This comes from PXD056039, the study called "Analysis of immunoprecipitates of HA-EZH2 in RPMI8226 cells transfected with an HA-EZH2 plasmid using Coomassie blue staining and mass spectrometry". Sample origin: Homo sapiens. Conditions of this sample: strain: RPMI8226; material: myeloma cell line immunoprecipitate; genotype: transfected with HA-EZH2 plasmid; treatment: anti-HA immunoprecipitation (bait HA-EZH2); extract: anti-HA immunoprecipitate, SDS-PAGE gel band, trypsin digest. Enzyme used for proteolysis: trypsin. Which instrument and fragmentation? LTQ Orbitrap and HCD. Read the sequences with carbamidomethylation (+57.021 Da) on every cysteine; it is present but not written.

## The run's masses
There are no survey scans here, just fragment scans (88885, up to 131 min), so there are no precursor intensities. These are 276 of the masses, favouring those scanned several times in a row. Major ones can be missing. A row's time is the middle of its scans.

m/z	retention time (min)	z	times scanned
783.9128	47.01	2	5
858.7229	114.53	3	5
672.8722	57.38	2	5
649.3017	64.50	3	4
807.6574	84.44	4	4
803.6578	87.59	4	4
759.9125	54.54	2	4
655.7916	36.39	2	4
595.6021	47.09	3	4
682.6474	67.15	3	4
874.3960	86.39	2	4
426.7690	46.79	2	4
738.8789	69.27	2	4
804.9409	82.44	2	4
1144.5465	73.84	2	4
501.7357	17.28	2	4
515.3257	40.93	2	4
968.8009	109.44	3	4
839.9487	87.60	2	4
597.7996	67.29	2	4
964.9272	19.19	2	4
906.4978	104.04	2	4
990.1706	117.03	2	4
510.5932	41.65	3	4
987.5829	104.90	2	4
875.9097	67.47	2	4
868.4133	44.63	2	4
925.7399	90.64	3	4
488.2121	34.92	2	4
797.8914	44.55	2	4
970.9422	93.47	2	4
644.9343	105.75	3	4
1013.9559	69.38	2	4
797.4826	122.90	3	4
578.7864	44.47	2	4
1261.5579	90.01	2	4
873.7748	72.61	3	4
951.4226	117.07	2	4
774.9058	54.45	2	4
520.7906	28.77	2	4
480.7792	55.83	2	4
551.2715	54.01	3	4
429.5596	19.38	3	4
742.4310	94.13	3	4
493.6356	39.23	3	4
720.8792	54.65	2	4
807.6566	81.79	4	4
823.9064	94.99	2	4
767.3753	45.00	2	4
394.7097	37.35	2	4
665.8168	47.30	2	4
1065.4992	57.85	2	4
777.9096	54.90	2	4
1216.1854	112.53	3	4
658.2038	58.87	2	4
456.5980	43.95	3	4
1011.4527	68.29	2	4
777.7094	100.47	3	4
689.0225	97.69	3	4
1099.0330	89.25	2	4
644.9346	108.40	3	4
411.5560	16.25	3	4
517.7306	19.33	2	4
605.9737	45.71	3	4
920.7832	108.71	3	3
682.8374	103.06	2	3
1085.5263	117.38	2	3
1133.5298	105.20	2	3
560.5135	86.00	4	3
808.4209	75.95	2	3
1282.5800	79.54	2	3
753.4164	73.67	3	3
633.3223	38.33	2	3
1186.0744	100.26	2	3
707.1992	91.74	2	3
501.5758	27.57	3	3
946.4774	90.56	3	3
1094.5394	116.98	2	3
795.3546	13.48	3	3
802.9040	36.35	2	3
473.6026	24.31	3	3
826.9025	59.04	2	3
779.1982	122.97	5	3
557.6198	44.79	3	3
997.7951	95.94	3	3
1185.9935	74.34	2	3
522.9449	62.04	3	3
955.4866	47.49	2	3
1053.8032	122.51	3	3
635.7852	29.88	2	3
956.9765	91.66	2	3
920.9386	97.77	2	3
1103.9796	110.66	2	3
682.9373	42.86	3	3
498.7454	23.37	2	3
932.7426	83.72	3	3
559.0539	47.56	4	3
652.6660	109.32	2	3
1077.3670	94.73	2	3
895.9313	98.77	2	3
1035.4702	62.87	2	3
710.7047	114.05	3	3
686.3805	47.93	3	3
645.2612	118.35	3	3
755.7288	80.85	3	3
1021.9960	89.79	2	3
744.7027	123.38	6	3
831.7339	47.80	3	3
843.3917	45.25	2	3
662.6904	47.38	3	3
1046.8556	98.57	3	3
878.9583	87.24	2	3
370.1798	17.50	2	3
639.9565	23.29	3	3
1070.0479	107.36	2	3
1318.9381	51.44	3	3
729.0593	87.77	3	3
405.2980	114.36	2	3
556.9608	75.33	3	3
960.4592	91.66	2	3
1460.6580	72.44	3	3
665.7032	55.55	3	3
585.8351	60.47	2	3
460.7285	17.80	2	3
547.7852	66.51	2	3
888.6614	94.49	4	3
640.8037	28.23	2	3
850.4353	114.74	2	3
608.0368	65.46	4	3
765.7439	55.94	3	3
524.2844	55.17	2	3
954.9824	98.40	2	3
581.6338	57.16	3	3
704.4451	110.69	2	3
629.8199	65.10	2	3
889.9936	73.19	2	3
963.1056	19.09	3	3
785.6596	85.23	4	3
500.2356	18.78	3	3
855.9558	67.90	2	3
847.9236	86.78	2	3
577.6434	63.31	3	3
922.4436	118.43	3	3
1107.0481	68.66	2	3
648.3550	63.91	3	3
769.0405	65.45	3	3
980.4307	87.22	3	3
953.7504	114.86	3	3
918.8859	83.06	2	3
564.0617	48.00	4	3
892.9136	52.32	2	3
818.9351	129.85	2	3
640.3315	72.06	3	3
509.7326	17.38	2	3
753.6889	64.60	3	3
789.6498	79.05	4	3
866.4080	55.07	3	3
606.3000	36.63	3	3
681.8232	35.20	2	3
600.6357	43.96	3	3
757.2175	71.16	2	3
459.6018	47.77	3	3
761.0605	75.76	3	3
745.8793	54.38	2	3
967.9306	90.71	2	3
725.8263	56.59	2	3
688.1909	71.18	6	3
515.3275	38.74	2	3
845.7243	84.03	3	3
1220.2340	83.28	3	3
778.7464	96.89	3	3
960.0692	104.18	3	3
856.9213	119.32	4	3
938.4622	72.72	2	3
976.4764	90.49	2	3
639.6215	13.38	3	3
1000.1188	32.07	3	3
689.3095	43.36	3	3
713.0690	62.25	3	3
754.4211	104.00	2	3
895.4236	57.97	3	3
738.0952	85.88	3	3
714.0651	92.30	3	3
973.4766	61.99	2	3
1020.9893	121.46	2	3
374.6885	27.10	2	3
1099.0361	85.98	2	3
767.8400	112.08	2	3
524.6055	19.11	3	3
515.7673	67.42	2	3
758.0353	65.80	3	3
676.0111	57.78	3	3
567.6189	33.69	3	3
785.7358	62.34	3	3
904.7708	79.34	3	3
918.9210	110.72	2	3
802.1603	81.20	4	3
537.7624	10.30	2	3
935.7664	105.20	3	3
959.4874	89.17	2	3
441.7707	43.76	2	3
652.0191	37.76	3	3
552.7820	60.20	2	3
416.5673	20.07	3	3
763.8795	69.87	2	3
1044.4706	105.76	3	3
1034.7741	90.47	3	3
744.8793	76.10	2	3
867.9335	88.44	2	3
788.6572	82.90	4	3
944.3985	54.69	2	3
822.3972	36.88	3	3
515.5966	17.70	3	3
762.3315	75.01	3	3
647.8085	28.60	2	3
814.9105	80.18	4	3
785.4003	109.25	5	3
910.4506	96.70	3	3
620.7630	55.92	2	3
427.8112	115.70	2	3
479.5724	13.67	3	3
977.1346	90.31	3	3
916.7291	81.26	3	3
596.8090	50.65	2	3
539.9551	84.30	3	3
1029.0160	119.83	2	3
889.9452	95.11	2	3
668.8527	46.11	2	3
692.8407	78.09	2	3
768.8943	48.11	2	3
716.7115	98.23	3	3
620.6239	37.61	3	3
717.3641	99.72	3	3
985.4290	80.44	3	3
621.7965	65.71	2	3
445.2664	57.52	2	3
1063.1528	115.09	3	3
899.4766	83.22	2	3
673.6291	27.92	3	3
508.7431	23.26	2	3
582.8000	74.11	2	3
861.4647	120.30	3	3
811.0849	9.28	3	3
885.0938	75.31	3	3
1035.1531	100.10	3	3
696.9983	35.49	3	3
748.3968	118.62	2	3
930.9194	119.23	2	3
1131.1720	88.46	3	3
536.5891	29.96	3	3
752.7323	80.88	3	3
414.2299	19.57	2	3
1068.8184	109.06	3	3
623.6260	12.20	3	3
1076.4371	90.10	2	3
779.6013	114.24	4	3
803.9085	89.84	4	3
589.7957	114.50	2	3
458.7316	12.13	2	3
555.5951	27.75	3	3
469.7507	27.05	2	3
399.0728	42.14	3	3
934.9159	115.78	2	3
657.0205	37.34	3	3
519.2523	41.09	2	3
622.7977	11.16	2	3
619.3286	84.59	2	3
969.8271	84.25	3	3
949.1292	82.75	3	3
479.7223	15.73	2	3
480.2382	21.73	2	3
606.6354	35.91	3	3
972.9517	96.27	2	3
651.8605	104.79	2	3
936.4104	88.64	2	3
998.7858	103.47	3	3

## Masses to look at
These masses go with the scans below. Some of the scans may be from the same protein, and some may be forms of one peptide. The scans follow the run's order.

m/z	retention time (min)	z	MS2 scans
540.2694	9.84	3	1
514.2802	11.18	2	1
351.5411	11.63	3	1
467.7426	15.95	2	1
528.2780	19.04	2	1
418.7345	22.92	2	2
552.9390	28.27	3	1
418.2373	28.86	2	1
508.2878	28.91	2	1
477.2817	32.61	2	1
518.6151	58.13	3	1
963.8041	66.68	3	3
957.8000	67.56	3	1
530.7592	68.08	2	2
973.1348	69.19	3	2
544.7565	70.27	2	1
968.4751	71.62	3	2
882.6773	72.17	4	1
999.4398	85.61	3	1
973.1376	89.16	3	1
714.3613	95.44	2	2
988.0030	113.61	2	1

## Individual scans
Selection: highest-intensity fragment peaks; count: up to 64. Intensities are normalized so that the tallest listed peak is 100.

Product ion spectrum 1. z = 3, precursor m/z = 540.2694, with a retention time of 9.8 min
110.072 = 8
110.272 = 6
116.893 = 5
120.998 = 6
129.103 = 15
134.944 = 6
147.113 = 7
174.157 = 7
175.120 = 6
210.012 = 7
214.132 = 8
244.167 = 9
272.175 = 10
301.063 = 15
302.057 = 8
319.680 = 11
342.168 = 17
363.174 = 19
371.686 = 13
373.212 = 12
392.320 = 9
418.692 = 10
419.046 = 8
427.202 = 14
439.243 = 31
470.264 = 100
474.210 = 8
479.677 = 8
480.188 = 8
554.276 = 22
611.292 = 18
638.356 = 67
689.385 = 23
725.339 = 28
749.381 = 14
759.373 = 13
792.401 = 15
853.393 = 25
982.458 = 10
Candidate peptides:
1. RGPQDGNQQPAPPEK | 99%
Interpreted peaks: 147.113 [y1 +K]; 373.212 [y3 +PE]; 470.264 [y4 +P]; 638.356 [y6 +PA]; 319.680 [y6²⁺]; 214.132 [b2 +RG]; 439.243 [b4 +PQ]; 554.276 [b5 +D]; 611.292 [b6 +G]; 725.339 [b7 +N]; 363.174 [b7²⁺]; 853.393 [b8 +Q]; 427.202 [b8²⁺]; 129.103 [y1-H2O]; 749.381 [y7-NH3]; 418.692 [b8-NH3²⁺]

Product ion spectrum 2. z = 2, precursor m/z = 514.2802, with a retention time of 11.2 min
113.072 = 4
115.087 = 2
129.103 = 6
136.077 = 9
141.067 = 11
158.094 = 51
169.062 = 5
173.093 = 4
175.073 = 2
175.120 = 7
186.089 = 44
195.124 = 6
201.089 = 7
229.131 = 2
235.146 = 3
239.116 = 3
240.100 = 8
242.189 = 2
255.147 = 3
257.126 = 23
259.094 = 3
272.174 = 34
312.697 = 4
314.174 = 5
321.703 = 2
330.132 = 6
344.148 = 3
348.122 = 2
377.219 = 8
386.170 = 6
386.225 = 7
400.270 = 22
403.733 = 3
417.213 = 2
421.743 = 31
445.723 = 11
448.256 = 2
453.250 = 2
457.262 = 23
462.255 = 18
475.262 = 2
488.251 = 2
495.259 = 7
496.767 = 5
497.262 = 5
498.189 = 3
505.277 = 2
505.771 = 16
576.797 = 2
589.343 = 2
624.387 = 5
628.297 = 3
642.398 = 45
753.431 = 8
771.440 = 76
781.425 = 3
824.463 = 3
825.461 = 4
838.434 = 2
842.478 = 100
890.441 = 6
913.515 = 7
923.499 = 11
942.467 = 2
Candidate peptides:
1. NAAEELKPR | 99%
Interpreted peaks: 175.120 [y1 +R]; 272.174 [y2 +P]; 400.270 [y3 +K]; 642.398 [y5 +EL]; 321.703 [y5²⁺]; 771.440 [y6 +E]; 386.225 [y6²⁺]; 842.478 [y7 +A]; 421.743 [y7²⁺]; 913.515 [y8 +A]; 457.262 [y8²⁺]; 186.089 [b2 +NA]; 257.126 [b3 +A]; 386.170 [b4 +E]; 628.297 [b6 +EL]; 255.147 [y2-NH3]; 624.387 [y5-H2O]; 312.697 [y5-H2O²⁺]; 753.431 [y6-H2O]; 377.219 [y6-H2O²⁺]; 824.463 [y7-H2O]; 448.256 [y8-H2O²⁺]; 169.062 [b2-NH3]; 239.116 [b3-H2O]; 240.100 [b3-NH3]; 498.189 [b5-NH3]; 158.094 [a2]; 229.131 [a3]; 505.277 [precursor-H2O²⁺]; 505.771 [precursor-NH3²⁺]; 173.093 [int AE-CO]; 201.089 [int AE]; 242.189 [int LK]; 259.094 [int EE]; 330.132 [int AEE]

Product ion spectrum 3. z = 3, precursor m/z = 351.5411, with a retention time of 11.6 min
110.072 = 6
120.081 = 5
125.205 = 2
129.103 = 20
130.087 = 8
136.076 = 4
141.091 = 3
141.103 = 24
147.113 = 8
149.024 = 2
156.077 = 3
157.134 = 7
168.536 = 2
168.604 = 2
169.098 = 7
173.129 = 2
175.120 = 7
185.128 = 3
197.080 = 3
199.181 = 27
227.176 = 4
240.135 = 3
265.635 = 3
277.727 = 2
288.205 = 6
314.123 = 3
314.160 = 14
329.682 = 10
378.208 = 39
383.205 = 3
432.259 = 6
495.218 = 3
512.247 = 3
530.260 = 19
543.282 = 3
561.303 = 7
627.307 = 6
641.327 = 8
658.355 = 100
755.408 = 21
Candidate peptides:
1. ALLPLPDGTR | 65%
2. ALLPPLDGTR | 20%
3. something else | 15%
Interpreted peaks for the first candidate: 175.120 [y1 +R]; 658.355 [y6]; 329.682 [y6²⁺]; 755.408 [y7 +P]; 378.208 [y7²⁺]; 185.128 [b2 +AL]; 641.327 [y6-NH3]; 157.134 [a2]; 199.181 [int LL-CO]; 227.176 [int LL]

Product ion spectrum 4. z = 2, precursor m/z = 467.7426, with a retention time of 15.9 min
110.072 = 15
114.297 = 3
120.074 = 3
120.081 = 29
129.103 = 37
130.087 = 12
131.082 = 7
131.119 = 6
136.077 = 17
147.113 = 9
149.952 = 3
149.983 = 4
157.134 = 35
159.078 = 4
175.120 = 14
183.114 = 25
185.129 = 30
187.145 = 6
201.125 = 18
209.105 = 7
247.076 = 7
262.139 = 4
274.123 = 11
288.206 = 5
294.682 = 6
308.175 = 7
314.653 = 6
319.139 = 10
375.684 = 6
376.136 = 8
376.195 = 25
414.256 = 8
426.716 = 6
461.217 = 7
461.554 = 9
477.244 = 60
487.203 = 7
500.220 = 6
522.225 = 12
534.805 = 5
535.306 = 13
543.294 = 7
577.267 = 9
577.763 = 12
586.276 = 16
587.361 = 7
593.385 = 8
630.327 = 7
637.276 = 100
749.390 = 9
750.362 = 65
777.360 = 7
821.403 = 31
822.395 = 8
Candidate peptides:
1. LAICTGGSR | 99%
Interpreted peaks: 175.120 [y1 +R]; 376.195 [y4 +GGS]; 477.244 [y5 +T]; 637.276 [y6 +C]; 319.139 [y6²⁺]; 750.362 [y7 +I]; 375.684 [y7²⁺]; 821.403 [y8 +A]; 185.129 [b2 +LA]; 157.134 [a2]; 131.082 [int TG-CO]; 159.078 [int TG]; 274.123 [int IC]

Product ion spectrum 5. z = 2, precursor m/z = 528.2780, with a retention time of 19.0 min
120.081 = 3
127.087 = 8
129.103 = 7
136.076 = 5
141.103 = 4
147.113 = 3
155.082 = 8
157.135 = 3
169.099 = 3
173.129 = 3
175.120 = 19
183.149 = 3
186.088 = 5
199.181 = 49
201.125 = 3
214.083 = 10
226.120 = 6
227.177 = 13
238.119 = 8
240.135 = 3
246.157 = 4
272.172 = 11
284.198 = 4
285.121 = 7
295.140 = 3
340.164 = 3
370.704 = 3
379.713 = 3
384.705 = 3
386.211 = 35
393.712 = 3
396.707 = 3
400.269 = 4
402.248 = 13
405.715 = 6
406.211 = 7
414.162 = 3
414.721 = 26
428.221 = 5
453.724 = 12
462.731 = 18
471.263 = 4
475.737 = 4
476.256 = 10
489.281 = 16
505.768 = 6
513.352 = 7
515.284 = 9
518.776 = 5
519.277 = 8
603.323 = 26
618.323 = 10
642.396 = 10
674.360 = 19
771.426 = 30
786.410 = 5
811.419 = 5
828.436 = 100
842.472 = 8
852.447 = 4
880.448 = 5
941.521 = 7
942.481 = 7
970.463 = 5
Candidate peptides: unidentified

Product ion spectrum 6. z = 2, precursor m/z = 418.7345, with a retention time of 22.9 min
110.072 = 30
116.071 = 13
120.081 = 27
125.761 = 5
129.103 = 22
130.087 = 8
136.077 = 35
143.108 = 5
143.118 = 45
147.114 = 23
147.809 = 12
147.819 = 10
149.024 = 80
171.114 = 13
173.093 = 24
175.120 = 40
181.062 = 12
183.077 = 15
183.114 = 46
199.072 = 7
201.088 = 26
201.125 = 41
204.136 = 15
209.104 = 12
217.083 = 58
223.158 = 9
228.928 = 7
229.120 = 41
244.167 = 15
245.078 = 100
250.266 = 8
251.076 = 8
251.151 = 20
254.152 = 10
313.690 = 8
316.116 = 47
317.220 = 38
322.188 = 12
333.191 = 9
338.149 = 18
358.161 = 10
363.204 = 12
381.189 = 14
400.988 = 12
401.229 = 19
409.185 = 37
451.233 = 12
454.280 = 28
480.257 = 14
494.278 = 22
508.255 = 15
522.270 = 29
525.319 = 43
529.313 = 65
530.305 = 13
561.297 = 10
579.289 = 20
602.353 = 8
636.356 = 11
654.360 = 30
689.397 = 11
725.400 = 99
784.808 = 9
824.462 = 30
Candidate peptides:
1. TVKGEFR | 75%
2. something else | 25%
Interpreted peaks: 175.120 [y1 +R]; 322.188 [y2 +F]; 451.233 [y3 +E]; 508.255 [y4 +G]; 636.356 [y5 +K]; 201.125 [b2 +TV]; 183.114 [b2-H2O]; 120.081 [imm F]
Probable co-eluting peptide: LDEAVAEAHLGK, 3+, precursor 418.22. Ions: 147.114 [y1]; 204.136 [y2]; 229.120 [b2]; 317.220 [y3]; 358.161 [b3]; 454.280 [y4]; 525.319 [y5]; 654.360 [y6]; 725.400 [y7]; 824.462 [y8]

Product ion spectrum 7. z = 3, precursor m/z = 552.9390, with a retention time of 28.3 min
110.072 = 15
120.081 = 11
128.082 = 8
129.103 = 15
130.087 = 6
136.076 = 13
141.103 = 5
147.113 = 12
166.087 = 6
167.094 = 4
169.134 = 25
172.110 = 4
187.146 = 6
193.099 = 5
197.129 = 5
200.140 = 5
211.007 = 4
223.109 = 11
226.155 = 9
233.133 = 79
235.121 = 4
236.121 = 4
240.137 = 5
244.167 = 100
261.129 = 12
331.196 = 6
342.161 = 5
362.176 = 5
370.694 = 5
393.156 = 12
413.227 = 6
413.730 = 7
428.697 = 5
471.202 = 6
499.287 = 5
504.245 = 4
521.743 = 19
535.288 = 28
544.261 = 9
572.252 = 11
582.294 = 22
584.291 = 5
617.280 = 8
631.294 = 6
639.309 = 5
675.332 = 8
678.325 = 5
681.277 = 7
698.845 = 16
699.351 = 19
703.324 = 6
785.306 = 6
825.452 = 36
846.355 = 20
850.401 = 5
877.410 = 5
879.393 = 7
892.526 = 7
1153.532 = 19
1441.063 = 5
Candidate peptides:
1. M[Oxidation]ITEFGHPAAINDPK | 90%
Interpreted peaks: 147.113 [y1 +K]; 244.167 [y2 +P]; 825.452 [y8]; 413.227 [y8²⁺]; 698.845 [y13²⁺]; 261.129 [b2 +M[Oxidation]I]; 362.176 [b3 +T]; 129.103 [y1-H2O]; 130.087 [y1-NH3]; 226.155 [y2-H2O]; 197.129 [b2-CH4SO]; 233.133 [a2]; 235.121 [int HP]; 240.137 [int PAA]; 471.202 [int EFGH]; 582.294 [int PAAIND]; 110.072 [imm H]; 120.081 [imm F]; 699.351 [y13²⁺ 13C]

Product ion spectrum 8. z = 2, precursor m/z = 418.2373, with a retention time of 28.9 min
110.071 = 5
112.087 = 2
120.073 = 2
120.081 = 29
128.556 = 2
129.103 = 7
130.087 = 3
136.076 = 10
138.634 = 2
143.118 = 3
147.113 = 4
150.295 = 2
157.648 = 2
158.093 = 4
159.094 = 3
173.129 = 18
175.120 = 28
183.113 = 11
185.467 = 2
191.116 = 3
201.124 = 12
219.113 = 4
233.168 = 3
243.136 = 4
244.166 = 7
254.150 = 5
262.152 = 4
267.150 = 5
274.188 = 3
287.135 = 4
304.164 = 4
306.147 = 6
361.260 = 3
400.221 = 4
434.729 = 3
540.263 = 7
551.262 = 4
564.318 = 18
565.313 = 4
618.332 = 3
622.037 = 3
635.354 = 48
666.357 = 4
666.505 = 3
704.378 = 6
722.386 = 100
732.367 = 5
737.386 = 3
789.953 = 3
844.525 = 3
Candidate peptides:
1. ISAFIER | 85%
2. something else | 15%
Interpreted peaks: 175.120 [y1 +R]; 304.164 [y2 +E]; 564.318 [y4 +FI]; 635.354 [y5 +A]; 722.386 [y6 +S]; 201.124 [b2 +IS]; 158.093 [y1-NH3]; 287.135 [y2-NH3]; 400.221 [y3-NH3]; 618.332 [y5-NH3]; 704.378 [y6-H2O]; 183.113 [b2-H2O]; 254.150 [b3-H2O]; 173.129 [a2]; 244.166 [a3]; 219.113 [int AF]; 243.136 [int IE]; 306.147 [int SAF]; 112.087 [imm R-NH3]; 120.081 [imm F]

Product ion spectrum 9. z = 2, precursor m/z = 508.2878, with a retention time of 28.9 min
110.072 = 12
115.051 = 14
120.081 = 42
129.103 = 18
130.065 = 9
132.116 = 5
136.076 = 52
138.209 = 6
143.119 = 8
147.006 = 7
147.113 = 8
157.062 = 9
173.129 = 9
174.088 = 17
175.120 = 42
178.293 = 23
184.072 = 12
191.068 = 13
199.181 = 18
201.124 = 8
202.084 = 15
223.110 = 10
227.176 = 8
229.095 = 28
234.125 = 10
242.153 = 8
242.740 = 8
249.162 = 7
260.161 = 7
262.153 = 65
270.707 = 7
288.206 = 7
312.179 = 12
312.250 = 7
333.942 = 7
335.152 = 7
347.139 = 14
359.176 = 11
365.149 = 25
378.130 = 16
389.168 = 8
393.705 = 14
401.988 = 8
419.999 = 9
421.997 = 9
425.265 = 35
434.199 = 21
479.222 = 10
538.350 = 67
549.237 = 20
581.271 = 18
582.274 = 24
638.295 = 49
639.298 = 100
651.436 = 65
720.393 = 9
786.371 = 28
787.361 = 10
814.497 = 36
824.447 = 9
Candidate peptides:
1. NSYLILHR | 99%
Interpreted peaks: 175.120 [y1 +R]; 312.179 [y2 +H]; 425.265 [y3 +L]; 538.350 [y4 +I]; 651.436 [y5 +L]; 814.497 [y6 +Y]; 202.084 [b2 +NS]; 365.149 [b3 +Y]; 184.072 [b2-H2O]; 347.139 [b3-H2O]; 174.088 [a2]; 110.072 [imm H]; 136.076 [imm Y]
Probable co-eluting peptide: GGNFGFGDSR, 2+, precursor 507.22. Ions: 115.051 [b2]; 229.095 [b3]; 262.153 [y2]; 434.199 [y4]; 581.271 [y5]; 638.295 [y6]

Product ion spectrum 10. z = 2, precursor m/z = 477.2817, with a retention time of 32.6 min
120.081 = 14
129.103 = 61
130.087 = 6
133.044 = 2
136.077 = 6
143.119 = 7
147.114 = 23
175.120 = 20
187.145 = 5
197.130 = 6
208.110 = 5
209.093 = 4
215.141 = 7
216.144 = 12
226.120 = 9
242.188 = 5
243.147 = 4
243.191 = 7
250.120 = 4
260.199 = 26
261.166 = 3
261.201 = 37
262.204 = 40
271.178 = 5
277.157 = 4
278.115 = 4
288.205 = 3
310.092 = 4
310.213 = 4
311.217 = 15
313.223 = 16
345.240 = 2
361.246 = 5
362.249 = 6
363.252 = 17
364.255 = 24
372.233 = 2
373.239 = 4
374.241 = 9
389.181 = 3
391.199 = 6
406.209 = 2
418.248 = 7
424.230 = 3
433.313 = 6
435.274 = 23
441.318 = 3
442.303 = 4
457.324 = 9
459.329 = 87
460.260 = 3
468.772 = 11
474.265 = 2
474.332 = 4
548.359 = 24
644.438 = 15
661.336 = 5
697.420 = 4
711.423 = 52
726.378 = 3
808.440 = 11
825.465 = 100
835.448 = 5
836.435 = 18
Candidate peptides:
1. KNYIFLR | 99%
Interpreted peaks: 175.120 [y1 +R]; 288.205 [y2 +L]; 435.274 [y3 +F]; 548.359 [y4 +I]; 711.423 [y5 +Y]; 825.465 [y6 +N]; 243.147 [b2 +KN]; 406.209 [b3 +Y]; 271.178 [y2-NH3]; 418.248 [y3-NH3]; 808.440 [y6-NH3]; 226.120 [b2-NH3]; 389.181 [b3-NH3]; 468.772 [precursor-NH3²⁺]; 391.199 [int NYI]; 120.081 [imm F]; 136.077 [imm Y]

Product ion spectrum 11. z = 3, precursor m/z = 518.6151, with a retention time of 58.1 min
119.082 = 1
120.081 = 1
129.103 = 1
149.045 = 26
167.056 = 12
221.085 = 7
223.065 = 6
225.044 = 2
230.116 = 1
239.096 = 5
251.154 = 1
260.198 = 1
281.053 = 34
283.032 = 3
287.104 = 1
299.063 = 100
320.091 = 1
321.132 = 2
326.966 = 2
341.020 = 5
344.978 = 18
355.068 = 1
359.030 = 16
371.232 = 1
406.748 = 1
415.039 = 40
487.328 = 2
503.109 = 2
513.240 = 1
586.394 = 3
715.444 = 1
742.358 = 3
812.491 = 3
Candidate peptides:
1. TQIHFDPEVVQIK | 90%
Interpreted peaks: 260.198 [y2 +IK]; 487.328 [y4 +VQ]; 586.394 [y5 +V]; 715.444 [y6 +E]; 812.491 [y7 +P]; 406.748 [y7²⁺]; 230.116 [b2 +TQ]; 742.358 [b6]; 129.103 [y1-H2O]; 371.232 [y3-NH3]; 120.081 [imm F]

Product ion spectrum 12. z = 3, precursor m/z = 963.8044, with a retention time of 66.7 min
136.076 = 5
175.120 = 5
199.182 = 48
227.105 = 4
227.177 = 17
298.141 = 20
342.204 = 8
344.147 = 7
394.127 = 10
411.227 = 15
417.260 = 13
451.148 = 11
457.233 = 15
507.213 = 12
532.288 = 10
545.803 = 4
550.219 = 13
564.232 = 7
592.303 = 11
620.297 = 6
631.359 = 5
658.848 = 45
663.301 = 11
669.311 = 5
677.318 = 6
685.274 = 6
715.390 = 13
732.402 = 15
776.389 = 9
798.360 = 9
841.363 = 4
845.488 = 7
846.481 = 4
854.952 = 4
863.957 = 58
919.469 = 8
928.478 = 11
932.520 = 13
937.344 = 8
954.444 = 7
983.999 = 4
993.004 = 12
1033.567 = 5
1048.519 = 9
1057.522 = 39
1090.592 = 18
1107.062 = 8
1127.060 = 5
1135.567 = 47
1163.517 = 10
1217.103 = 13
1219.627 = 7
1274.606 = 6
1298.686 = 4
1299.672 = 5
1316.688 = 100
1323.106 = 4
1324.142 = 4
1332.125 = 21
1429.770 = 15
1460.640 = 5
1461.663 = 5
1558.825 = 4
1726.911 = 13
Candidate peptides:
1. LIDDYGVEEEPAELPEGTSLTVDNKR | 99%
Interpreted peaks: 175.120 [y1 +R]; 417.260 [y3 +NK]; 532.288 [y4 +D]; 631.359 [y5 +V]; 732.402 [y6 +T]; 845.488 [y7 +L]; 932.520 [y8 +S]; 1033.567 [y9 +T]; 1090.592 [y10 +G]; 545.803 [y10²⁺]; 1219.627 [y11 +E]; 1316.688 [y12 +P]; 658.848 [y12²⁺]; 1429.770 [y13 +L]; 715.390 [y13²⁺]; 1558.825 [y14 +E]; 1726.911 [y16 +PA]; 863.957 [y16²⁺]; 928.478 [y17²⁺ +E]; 993.004 [y18²⁺ +E]; 1057.522 [y19²⁺ +E]; 1107.062 [y20²⁺ +V]; 1135.567 [y21²⁺ +G]; 1217.103 [y22²⁺ +Y]; 1274.606 [y23²⁺ +D]; 1332.125 [y24²⁺ +D]; 227.177 [b2 +LI]; 342.204 [b3 +D]; 457.233 [b4 +D]; 620.297 [b5 +Y]; 677.318 [b6 +G]; 776.389 [b7 +V]; 1163.517 [b10 +EEE]; 1460.640 [b13 +PAE]; 1298.686 [y12-H2O]; 1299.672 [y12-NH3]; 854.952 [y16-H2O²⁺]; 919.469 [y17-H2O²⁺]; 983.999 [y18-H2O²⁺]; 1048.519 [y19-H2O²⁺]; 1127.060 [y21-NH3²⁺]; 199.182 [a2]; 592.303 [a5]; 227.105 [int EP]; 298.141 [int EPA]; 344.147 [int IDD]; 394.127 [int DDY]; 411.227 [int PAEL]; 451.148 [int DDYG]; 507.213 [int IDDY]; 136.076 [imm Y]

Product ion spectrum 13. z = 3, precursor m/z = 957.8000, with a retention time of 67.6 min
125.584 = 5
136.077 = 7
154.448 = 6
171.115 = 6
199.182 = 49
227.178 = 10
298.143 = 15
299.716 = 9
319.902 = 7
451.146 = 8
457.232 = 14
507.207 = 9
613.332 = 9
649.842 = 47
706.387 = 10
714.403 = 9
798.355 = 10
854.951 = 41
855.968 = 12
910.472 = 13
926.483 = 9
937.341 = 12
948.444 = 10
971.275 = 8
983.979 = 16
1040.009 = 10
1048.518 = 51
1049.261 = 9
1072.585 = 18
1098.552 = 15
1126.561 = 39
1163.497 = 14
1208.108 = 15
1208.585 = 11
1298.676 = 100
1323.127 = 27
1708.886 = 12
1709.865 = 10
Candidate peptides:
1. LIDDYGVEEEPAELPEGTSLTVD[Dehydrated]NKR | 15%
2. LIDDYGVEEEPAELPEGTSLT[Dehydrated]VDNKR | 15%
3. something else | 70%
Interpreted peaks for the first candidate: 613.332 [y5]; 714.403 [y6 +T]; 1072.585 [y10]; 1298.676 [y12 +PE]; 649.842 [y12²⁺]; 706.387 [y13²⁺ +L]; 1708.886 [y16 +PAE]; 854.951 [y16²⁺]; 983.979 [y18²⁺ +EE]; 1048.518 [y19²⁺ +E]; 1126.561 [y21²⁺ +GV]; 1208.108 [y22²⁺ +Y]; 1323.127 [y24²⁺ +DD]; 227.178 [b2 +LI]; 457.232 [b4 +DD]; 1163.497 [b10]; 910.472 [y17-H2O²⁺]; 1040.009 [y19-NH3²⁺]; 199.182 [a2]; 298.143 [int EPA]; 451.146 [int DDYG]; 136.077 [imm Y]

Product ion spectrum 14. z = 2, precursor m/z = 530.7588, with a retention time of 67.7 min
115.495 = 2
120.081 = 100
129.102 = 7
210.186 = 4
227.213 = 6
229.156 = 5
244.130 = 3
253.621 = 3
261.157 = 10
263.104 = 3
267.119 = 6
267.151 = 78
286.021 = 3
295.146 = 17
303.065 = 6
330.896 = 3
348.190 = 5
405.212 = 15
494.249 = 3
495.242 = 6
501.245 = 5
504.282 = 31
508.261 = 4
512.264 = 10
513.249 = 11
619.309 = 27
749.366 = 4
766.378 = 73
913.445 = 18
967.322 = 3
Candidate peptides:
1. FFFDVGSNK | 99%
Interpreted peaks: 261.157 [y2 +NK]; 348.190 [y3 +S]; 405.212 [y4 +G]; 504.282 [y5 +V]; 619.309 [y6 +D]; 766.378 [y7 +F]; 913.445 [y8 +F]; 295.146 [b2 +FF]; 129.102 [y1-H2O]; 244.130 [y2-NH3]; 267.151 [a2]; 263.104 [int FD]; 120.081 [imm F]

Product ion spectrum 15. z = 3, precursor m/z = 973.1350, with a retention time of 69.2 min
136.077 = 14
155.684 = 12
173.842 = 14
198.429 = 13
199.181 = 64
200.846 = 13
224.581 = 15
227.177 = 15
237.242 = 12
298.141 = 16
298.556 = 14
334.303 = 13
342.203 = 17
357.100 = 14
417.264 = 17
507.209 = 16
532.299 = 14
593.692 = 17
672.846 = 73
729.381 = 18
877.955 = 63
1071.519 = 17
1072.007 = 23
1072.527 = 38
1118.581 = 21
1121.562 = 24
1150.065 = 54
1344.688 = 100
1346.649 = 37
Candidate peptides:
1. LIDDYGVEEEPAELPEGTS[Formyl]LTVDNKR | 20%
2. LIDDYGVEEEPAELPEGT[Formyl]SLTVDNKR | 10%
3. LIDDYGVEEEPAELPEGTSLT[Formyl]VDNKR | 10%
4. something else | 60%
Interpreted peaks for the first candidate: 417.264 [y3 +NKR]; 1118.581 [y10]; 1344.688 [y12 +PE]; 672.846 [y12²⁺]; 729.381 [y13²⁺ +L]; 877.955 [y16²⁺ +PAE]; 1071.519 [y19²⁺ +EEE]; 227.177 [b2 +LI]; 342.203 [b3 +D]; 199.181 [a2]; 298.141 [int EPA]; 507.209 [int IDDY]; 136.077 [imm Y]

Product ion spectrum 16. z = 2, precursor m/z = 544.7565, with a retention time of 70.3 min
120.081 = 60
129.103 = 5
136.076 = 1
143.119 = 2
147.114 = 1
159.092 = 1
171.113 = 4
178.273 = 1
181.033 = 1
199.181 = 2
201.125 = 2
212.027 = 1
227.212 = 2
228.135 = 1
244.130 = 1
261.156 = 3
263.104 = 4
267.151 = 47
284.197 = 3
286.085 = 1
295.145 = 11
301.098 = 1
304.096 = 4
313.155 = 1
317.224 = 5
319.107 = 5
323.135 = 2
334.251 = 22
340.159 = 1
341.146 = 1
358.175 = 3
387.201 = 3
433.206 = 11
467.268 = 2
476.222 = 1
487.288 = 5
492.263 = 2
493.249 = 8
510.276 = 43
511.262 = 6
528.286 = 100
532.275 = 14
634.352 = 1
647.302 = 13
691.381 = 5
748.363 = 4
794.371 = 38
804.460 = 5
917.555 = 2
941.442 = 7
Compared with scan 14, this peptide measures about 28.00 Da heavier. Shared peaks include that scan's b2 and y2. Shifted by that mass: scan 14's y4 to 433.206, y5 to 532.275, y6 to 647.302, y7 to 794.371, y8 to 941.442.
Candidate peptides:
1. FFFDVGS[Formyl]NK | 90%
Interpreted peaks: 147.114 [y1 +K]; 261.156 [y2 +N]; 433.206 [y4 +GS[Formyl]]; 532.275 [y5 +V]; 647.302 [y6 +D]; 794.371 [y7 +F]; 941.442 [y8 +F]; 295.145 [b2 +FF]; 129.103 [y1-H2O]; 244.130 [y2-NH3]; 358.175 [y3-H2O]; 267.151 [a2]; 263.104 [int FD]; 120.081 [imm F]

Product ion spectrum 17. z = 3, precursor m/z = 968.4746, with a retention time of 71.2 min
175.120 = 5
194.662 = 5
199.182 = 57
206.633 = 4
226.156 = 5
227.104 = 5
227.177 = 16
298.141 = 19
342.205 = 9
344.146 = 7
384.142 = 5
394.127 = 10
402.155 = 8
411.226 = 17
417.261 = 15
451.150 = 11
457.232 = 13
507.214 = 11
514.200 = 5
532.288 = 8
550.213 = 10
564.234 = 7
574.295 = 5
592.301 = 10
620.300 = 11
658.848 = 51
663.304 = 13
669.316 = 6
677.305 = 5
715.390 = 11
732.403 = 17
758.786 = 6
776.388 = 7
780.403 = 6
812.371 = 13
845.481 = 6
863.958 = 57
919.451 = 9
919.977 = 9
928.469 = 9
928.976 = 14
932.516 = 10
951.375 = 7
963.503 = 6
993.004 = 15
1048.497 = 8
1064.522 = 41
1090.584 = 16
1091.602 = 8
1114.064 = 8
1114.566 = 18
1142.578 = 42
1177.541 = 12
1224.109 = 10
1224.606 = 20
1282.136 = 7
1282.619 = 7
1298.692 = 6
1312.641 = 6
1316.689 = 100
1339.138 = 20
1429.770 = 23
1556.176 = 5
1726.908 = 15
Compared with scan 12, this peptide measures about 14.01 Da heavier. Recurring here: scan 12's y12, y12²⁺, y13, y13²⁺, y16, y16²⁺, y17²⁺ and y18²⁺. Moved by the same mass, divided by the ion's charge: scan 12's b10 to 1177.541, y19²⁺ to 1064.522, y20²⁺ to 1114.064, y21²⁺ to 1142.578, y22²⁺ to 1224.109.
Candidate peptides:
1. LIDDYGVE[Methyl]EEPAELPEGTSLTVDNKR | 90%
Interpreted peaks: 175.120 [y1 +R]; 417.261 [y3 +NK]; 532.288 [y4 +D]; 732.403 [y6 +TV]; 845.481 [y7 +L]; 932.516 [y8 +S]; 1090.584 [y10 +GT]; 1316.689 [y12 +PE]; 658.848 [y12²⁺]; 1429.770 [y13 +L]; 715.390 [y13²⁺]; 1726.908 [y16 +PAE]; 863.958 [y16²⁺]; 928.469 [y17²⁺ +E]; 993.004 [y18²⁺ +E]; 1064.522 [y19²⁺ +E[Methyl]]; 1114.064 [y20²⁺ +V]; 1142.578 [y21²⁺ +G]; 1224.109 [y22²⁺ +Y]; 1339.138 [y24²⁺ +DD]; 227.177 [b2 +LI]; 342.205 [b3 +D]; 457.232 [b4 +D]; 620.300 [b5 +Y]; 776.388 [b7 +GV]; 919.451 [b8 +E[Methyl]]; 1048.497 [b9 +E]; 1177.541 [b10 +E]; 1298.692 [y12-H2O]; 919.977 [y17-NH3²⁺]; 199.182 [a2]; 592.301 [a5]; 227.104 [int EP]; 298.141 [int EPA]; 344.146 [int IDD]; 384.142 [int E[Methyl]EE-H2O]; 394.127 [int DDY]; 402.155 [int E[Methyl]EE]; 411.226 [int PAEL]; 451.150 [int DDYG]; 507.214 [int IDDY]; 928.976 [y17²⁺ 13C]; 1114.566 [y20²⁺ 13C]; 1224.606 [y22²⁺ 13C]

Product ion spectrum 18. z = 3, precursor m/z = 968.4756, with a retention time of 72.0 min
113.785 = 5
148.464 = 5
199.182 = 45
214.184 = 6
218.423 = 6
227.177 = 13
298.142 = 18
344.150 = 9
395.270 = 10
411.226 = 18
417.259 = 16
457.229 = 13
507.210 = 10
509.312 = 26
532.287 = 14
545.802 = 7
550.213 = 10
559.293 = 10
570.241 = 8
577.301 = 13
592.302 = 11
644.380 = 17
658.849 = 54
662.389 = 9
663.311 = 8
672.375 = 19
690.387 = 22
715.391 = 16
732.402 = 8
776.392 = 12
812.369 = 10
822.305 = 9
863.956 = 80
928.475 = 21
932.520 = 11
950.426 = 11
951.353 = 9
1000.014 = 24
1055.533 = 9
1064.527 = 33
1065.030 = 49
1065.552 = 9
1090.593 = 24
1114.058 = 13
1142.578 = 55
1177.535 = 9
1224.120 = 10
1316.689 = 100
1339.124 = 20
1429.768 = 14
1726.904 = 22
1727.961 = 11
The same precursor as scan 17. A modification may sit on another residue here, which would move the fragments between the two sites. Recurring here: scan 17's y16, y16²⁺, y17²⁺, y19²⁺, y20²⁺, y21²⁺, y22²⁺ and y24²⁺.
Candidate peptides:
1. LIDDYGVEE[Methyl]EPAELPEGTSLTVDNKR | 75%
2. LIDDYGVEEE[Methyl]PAELPEGTSLTVDNKR | 10%
3. LIDDYGVE[Methyl]EEPAELPEGTSLTVDNKR | 5%
Interpreted peaks for the first candidate: 417.259 [y3 +NKR]; 532.287 [y4 +D]; 732.402 [y6 +TV]; 932.520 [y8 +SL]; 1090.593 [y10 +GT]; 545.802 [y10²⁺]; 1316.689 [y12 +PE]; 658.849 [y12²⁺]; 1429.768 [y13 +L]; 715.391 [y13²⁺]; 1726.904 [y16 +PAE]; 863.956 [y16²⁺]; 928.475 [y17²⁺ +E]; 1000.014 [y18²⁺ +E[Methyl]]; 1064.527 [y19²⁺ +E]; 1114.058 [y20²⁺ +V]; 1142.578 [y21²⁺ +G]; 1224.120 [y22²⁺ +Y]; 1339.124 [y24²⁺ +DD]; 227.177 [b2 +LI]; 457.229 [b4 +DD]; 776.392 [b7 +YGV]; 1177.535 [b10 +EE[Methyl]E]; 1055.533 [y19-H2O²⁺]; 199.182 [a2]; 298.142 [int EPA]; 344.150 [int IDD]; 411.226 [int PAEL]; 507.210 [int IDDY]; 1065.030 [y19²⁺ 13C]

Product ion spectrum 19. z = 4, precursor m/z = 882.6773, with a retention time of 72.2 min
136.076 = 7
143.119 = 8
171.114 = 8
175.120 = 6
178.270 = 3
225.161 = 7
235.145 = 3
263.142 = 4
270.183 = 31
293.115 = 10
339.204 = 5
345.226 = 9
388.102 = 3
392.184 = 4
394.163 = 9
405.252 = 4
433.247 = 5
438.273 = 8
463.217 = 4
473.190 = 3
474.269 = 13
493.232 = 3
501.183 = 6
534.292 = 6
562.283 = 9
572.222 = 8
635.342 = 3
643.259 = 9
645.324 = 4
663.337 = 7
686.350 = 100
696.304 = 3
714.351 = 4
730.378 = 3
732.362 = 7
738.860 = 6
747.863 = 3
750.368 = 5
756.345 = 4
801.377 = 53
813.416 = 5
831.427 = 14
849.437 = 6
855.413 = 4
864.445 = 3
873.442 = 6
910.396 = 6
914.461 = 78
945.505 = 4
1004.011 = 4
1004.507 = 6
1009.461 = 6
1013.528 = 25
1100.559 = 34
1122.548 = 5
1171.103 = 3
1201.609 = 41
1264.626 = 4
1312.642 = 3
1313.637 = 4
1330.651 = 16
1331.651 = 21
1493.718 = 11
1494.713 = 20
Candidate peptides: unassigned

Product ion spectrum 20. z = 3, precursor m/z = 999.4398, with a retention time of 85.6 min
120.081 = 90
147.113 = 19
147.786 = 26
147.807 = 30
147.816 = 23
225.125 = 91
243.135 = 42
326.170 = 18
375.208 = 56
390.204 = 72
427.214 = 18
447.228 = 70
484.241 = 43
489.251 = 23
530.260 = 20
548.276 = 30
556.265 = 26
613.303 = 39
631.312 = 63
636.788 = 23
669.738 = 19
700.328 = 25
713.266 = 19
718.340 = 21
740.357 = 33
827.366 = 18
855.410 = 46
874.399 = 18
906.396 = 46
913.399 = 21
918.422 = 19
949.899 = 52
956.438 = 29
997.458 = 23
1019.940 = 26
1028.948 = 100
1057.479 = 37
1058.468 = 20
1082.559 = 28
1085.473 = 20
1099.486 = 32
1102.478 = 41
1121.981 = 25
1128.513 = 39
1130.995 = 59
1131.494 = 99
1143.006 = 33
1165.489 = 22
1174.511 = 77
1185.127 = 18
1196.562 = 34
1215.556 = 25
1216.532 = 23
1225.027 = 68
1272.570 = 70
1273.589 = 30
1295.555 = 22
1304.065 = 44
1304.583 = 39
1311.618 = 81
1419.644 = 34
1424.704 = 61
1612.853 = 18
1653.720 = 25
Candidate peptides:
1. [Acetyl]-SLFGTTSGFGTSGTSM[Oxidation]FGSATTDNHNPMK | 99%
Interpreted peaks: 147.113 [y1 +K]; 375.208 [y3 +PM]; 489.251 [y4 +N]; 740.357 [y6 +NH]; 956.438 [y8 +TD]; 1057.479 [y9 +T]; 1128.513 [y10 +A]; 1215.556 [y11 +S]; 1272.570 [y12 +G]; 636.788 [y12²⁺]; 1419.644 [y13 +F]; 1653.720 [y15 +SM[Oxidation]]; 827.366 [y15²⁺]; 906.396 [y17²⁺ +GT]; 949.899 [y18²⁺ +S]; 1028.948 [y20²⁺ +GT]; 1102.478 [y21²⁺ +F]; 1130.995 [y22²⁺ +G]; 1174.511 [y23²⁺ +S]; 1225.027 [y24²⁺ +T]; 1304.065 [y26²⁺ +GT]; 243.135 [b2 +[Acetyl]-SL]; 390.204 [b3 +F]; 447.228 [b4 +G]; 548.276 [b5 +T]; 997.458 [b10]; 874.399 [y17-CH4SO²⁺]; 1019.940 [y20-H2O²⁺]; 1121.981 [y22-H2O²⁺]; 1165.489 [y23-H2O²⁺]; 1216.532 [y24-NH3²⁺]; 1295.555 [y26-NH3²⁺]; 225.125 [b2-H2O]; 530.260 [b5-H2O]; 631.312 [b6-H2O]; 718.340 [b7-H2O]; 120.081 [imm F]; 1131.494 [y22²⁺ 13C]

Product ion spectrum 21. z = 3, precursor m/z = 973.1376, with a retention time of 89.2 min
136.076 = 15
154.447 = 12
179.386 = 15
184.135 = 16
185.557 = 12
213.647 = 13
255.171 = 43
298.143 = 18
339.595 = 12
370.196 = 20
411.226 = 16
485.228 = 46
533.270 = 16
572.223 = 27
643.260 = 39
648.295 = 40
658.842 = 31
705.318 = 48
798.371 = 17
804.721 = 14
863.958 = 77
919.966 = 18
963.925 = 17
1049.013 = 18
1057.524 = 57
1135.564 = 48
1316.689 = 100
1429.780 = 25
Candidate peptides:
1. [Formyl]-LIDDYGVEEEPAELPEGTSLTVDNKR | 40%
2. something else | 60%
Interpreted peaks: 1316.689 [y12]; 658.842 [y12²⁺]; 1429.780 [y13 +L]; 863.958 [y16²⁺ +PAE]; 1057.524 [y19²⁺ +EEE]; 1135.564 [y21²⁺ +GV]; 255.171 [b2 +[Formyl]-LI]; 370.196 [b3 +D]; 485.228 [b4 +D]; 648.295 [b5 +Y]; 705.318 [b6 +G]; 919.966 [y17-NH3²⁺]; 1049.013 [y19-NH3²⁺]; 298.143 [int EPA]; 411.226 [int PAEL]; 136.076 [imm Y]

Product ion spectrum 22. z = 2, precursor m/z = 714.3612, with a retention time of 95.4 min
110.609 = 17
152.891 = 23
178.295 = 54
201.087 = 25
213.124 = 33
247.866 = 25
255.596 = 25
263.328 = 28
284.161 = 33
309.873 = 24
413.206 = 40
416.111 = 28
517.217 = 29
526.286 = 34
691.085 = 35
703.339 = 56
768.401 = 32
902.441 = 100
Candidate peptides:
1. [Formyl]-IAAEIAQAEEQAR | 40%
2. something else | 60%
Interpreted peaks: 703.339 [y6]; 902.441 [y8 +AQ]; 213.124 [b2 +[Formyl]-IA]; 284.161 [b3 +A]; 413.206 [b4 +E]; 526.286 [b5 +I]; 201.087 [int AE]

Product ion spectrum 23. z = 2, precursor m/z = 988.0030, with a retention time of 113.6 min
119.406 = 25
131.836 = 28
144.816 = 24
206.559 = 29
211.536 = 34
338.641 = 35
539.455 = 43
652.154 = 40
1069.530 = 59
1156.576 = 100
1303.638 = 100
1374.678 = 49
Candidate peptides:
1. IGIGM[Oxidation]LAFSPDSYFLATR | 60%
2. something else | 40%
Interpreted peaks: 1069.530 [y9]; 1156.576 [y10 +S]; 1303.638 [y11 +F]; 1374.678 [y12 +A]

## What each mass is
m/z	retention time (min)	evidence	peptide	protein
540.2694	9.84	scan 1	RGPQDGNQQPAPPEK	PLEKHO1
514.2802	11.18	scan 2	NAAEELKPR	RAE1
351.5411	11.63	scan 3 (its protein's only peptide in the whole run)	ALLPLPDGTR (uncertain)	GRB14, if the peptide is right (rests on one peptide)
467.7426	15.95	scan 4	LAICTGGSR	WRAP73
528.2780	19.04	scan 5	unlabelled	-
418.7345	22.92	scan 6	TVKGEFR (uncertain)	TTN, if the peptide is right
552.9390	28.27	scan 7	M[Oxidation]ITEFGHPAAINDPK	WRAP73
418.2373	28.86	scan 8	ISAFIER	MBIP
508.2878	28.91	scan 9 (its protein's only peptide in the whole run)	NSYLILHR	ZKSCAN1 (rests on one peptide)
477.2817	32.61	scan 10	KNYIFLR	RAE1
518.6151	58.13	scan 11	TQIHFDPEVVQIK	MBIP
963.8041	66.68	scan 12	LIDDYGVEEEPAELPEGTSLTVDNKR	PURA
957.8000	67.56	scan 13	LIDDYGVEEEPAELPEGTSLTVD[Dehydrated]NKR (only a guess)	PURA, if the peptide is right
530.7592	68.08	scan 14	FFFDVGSNK	PURA
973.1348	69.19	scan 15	LIDDYGVEEEPAELPEGTS[Formyl]LTVDNKR (only a guess)	PURA, if the peptide is right
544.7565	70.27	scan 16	FFFDVGS[Formyl]NK	PURA
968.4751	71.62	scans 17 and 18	LIDDYGVE[Methyl]EEPAELPEGTSLTVDNKR	PURA
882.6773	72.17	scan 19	unlabelled	-
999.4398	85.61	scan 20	[Acetyl]-SLFGTTSGFGTSGTSM[Oxidation]FGSATTDNHNPMK	RAE1
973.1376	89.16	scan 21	[Formyl]-LIDDYGVEEEPAELPEGTSLTVDNKR (only a guess)	PURA, if the peptide is right
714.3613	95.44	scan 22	[Formyl]-IAAEIAQAEEQAR (only a guess)	SMARCE1, if the peptide is right
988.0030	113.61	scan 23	IGIGM[Oxidation]LAFSPDSYFLATR (uncertain)	WRAP73, if the peptide is right

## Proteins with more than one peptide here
- Scans 2, 10 and 20: 3 peptides of mRNA export factor RAE1 (RAE1, P78406). These scans cover residues 2-30 and 350-365 of its 368 residues.
- Scans 4 and 7: 2 peptides of WD repeat-containing protein WRAP73 (WRAP73, Q9P2S5). These scans cover residues 257-271 and 388-396 of its 460 residues. Scan 23 may belong here too.
- Scans 8 and 11: 2 peptides of MAP3K12-binding inhibitory protein 1 (MBIP, Q9NS73). These scans cover residues 141-153 and 163-169 of its 344 residues.
- Scans 12, 14, 16, 17 and 18: 2 peptides of Transcriptional activator protein Pur-alpha (PURA, Q00577). These scans cover residues 205-239 of its 322 residues. Scans 13, 15 and 21 may belong here too.